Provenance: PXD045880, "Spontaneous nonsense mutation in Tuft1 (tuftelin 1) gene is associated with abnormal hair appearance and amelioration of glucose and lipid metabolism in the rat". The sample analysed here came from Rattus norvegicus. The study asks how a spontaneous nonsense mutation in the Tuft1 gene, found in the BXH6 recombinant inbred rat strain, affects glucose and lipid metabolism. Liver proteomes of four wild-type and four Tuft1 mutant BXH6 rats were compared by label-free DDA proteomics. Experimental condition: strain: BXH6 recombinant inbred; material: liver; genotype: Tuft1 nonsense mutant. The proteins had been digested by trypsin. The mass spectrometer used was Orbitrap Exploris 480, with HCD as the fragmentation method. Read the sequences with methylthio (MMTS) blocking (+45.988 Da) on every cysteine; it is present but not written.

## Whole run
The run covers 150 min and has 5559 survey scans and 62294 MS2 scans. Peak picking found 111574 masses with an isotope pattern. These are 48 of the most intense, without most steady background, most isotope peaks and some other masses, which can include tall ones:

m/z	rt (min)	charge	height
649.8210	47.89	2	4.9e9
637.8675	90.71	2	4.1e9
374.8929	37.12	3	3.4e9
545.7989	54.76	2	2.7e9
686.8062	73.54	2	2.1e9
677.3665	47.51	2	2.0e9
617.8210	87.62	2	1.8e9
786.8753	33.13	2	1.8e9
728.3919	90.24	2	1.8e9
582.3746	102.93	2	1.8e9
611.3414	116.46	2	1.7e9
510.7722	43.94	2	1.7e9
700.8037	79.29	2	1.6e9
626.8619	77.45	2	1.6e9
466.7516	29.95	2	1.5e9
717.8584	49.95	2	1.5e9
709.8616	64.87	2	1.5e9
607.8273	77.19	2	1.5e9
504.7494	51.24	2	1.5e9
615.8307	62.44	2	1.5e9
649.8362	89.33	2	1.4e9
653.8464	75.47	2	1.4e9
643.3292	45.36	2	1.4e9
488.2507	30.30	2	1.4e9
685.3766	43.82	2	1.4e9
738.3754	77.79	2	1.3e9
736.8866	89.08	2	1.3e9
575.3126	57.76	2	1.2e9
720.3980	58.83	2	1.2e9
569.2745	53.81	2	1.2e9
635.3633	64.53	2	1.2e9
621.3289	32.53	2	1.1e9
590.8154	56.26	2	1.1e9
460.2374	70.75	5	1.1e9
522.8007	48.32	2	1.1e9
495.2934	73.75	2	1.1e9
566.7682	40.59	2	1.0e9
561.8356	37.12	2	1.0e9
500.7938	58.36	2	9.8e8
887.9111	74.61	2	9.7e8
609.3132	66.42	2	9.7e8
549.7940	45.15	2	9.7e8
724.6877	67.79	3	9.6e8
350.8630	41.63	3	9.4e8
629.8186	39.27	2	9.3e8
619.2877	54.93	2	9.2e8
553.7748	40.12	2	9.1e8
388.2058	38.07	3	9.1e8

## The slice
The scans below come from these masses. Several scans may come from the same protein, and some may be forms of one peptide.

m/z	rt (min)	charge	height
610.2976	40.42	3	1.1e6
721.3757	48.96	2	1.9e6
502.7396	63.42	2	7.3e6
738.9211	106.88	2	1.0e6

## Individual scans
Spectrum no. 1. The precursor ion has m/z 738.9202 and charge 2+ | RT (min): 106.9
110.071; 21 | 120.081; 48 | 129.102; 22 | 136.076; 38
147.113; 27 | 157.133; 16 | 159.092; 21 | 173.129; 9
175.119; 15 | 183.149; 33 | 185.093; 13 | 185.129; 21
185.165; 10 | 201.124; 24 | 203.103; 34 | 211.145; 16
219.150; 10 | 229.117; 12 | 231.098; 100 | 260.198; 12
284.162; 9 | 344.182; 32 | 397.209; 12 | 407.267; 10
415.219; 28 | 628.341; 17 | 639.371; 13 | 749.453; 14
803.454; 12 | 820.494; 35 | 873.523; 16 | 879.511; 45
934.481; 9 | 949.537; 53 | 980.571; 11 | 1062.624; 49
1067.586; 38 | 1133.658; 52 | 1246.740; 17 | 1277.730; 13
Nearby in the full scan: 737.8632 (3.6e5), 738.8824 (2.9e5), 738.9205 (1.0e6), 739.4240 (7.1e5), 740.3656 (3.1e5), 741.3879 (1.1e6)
Peptide: TEIALEATQLFLK (very strong)
Protein: DEP domain-containing protein 7 (Depdc7, Q4QR86)
Peak annotations:
- F immonium, 120.08
- y1-H2O, 129.10
- y1, 147.11
- int IA-CO, 157.13
- int IA, 185.13
- a2, 203.10
- b2, 231.10
- y2, 260.20
- b3, 344.18
- b4-H2O, 397.21
- y3, 407.27
- b4, 415.22
- y6, 749.45
- y7, 820.49
- y8, 949.54
- y9, 1062.62
- y10, 1133.66
- y11, 1246.74

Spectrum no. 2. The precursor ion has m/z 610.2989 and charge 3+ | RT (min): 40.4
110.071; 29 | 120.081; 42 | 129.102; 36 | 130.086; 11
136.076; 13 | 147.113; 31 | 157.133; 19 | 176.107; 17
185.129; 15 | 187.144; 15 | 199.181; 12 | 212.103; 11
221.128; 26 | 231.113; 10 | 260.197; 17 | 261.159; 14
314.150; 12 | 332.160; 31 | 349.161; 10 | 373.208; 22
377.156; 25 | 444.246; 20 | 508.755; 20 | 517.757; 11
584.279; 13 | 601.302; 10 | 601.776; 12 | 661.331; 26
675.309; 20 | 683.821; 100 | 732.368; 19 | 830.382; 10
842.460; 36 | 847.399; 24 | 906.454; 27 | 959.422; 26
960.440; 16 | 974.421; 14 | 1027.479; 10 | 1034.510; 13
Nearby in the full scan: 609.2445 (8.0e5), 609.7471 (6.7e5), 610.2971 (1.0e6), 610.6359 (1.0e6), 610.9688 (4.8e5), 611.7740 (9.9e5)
Peptide: FTTIPNQDSQLGHENK (strong)
Protein: DEP domain-containing protein 7 (Depdc7, Q4QR86)
Peak annotations:
- H immonium, 110.07
- F immonium, 120.08
- y1-H2O, 129.10
- y1-NH3, 130.09
- y1, 147.11
- int PN, 212.10
- a2, 221.13
- b2-H2O, 231.11
- y2, 261.16
- b3-H2O, 332.16
- y5, 584.28
- y12-NH3²⁺, 675.31
- y12²⁺, 683.82
- y9, 1027.48

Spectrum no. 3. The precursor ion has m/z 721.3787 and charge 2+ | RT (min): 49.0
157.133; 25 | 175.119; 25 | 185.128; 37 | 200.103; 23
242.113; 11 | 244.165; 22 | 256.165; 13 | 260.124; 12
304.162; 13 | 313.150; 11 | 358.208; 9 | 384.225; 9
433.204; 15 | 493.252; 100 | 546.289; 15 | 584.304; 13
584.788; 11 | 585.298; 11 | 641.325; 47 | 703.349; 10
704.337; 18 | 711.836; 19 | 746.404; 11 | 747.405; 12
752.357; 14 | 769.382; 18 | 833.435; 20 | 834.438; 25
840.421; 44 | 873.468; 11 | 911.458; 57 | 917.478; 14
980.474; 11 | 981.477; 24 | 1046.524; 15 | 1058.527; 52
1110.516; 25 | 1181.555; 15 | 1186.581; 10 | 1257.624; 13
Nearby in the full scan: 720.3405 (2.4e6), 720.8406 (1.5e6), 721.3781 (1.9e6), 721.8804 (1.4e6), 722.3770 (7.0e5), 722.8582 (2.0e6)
Peptide: ALAQFAAQGPENPK (very strong)
Protein: RNA helicase (Dhx58, D3ZD46)
Peak annotations:
- a2, 157.13
- b2, 185.13
- int AQ, 200.10
- y2, 244.17
- b3, 256.17
- y3, 358.21
- b4, 384.23
- y5, 584.30
- y11-H2O²⁺, 584.79
- b6-NH3, 585.30
- y6, 641.33
- y7-NH3, 752.36
- y7, 769.38
- y8, 840.42
- y9, 911.46
- y10, 1058.53
- b12-NH3, 1181.56
- y11, 1186.58
- y12, 1257.62
Likely co-fragmented peptide: TGTAEM(+15.99)SSILEER (2+), giving y1 175.12, b3 260.12, y2 304.16, y3 433.20, y4 546.29, y6 746.40, y7 833.44, y8 980.47

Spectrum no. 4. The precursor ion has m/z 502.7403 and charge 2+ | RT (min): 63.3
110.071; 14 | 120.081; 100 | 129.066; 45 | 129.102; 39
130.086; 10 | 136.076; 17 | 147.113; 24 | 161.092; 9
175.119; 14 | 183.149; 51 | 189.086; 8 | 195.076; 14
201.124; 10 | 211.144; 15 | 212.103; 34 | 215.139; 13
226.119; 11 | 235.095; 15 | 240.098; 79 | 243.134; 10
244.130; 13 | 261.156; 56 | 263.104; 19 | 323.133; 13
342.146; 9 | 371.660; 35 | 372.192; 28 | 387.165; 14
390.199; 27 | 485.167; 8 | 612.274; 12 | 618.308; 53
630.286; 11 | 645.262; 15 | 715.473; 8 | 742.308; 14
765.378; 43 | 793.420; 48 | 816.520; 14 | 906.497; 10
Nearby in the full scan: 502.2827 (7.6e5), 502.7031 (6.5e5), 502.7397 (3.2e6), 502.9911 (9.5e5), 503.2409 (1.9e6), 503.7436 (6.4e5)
Peptide: (-17.03)-QQFDLENK (very strong)
Protein: Phosphoglucomutase-1 (Pgm1, P38652)
Peak annotations:
- F immonium, 120.08
- y1-H2O, 129.10
- y1-NH3, 130.09
- y1, 147.11
- a2, 212.10
- int LE-CO, 215.14
- b2, 240.10
- int LE, 243.13
- y2-NH3, 244.13
- y2, 261.16
- int FD, 263.10
- y3-H2O, 372.19
- b3, 387.17
- y3, 390.20
- b4-NH3, 485.17
- y5, 618.31
- y6, 765.38

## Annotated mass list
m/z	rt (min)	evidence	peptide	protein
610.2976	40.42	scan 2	FTTIPNQDSQLGHENK	Depdc7
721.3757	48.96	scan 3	ALAQFAAQGPENPK	Dhx58
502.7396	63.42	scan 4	(-17.03)-QQFDLENK	Pgm1
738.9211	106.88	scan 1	TEIALEATQLFLK	Depdc7

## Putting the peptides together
- Scans 1 and 2: 2 peptides of DEP domain-containing protein 7 (Depdc7, Q4QR86). These scans cover residues 134-149 and 334-346 of its 511 residues.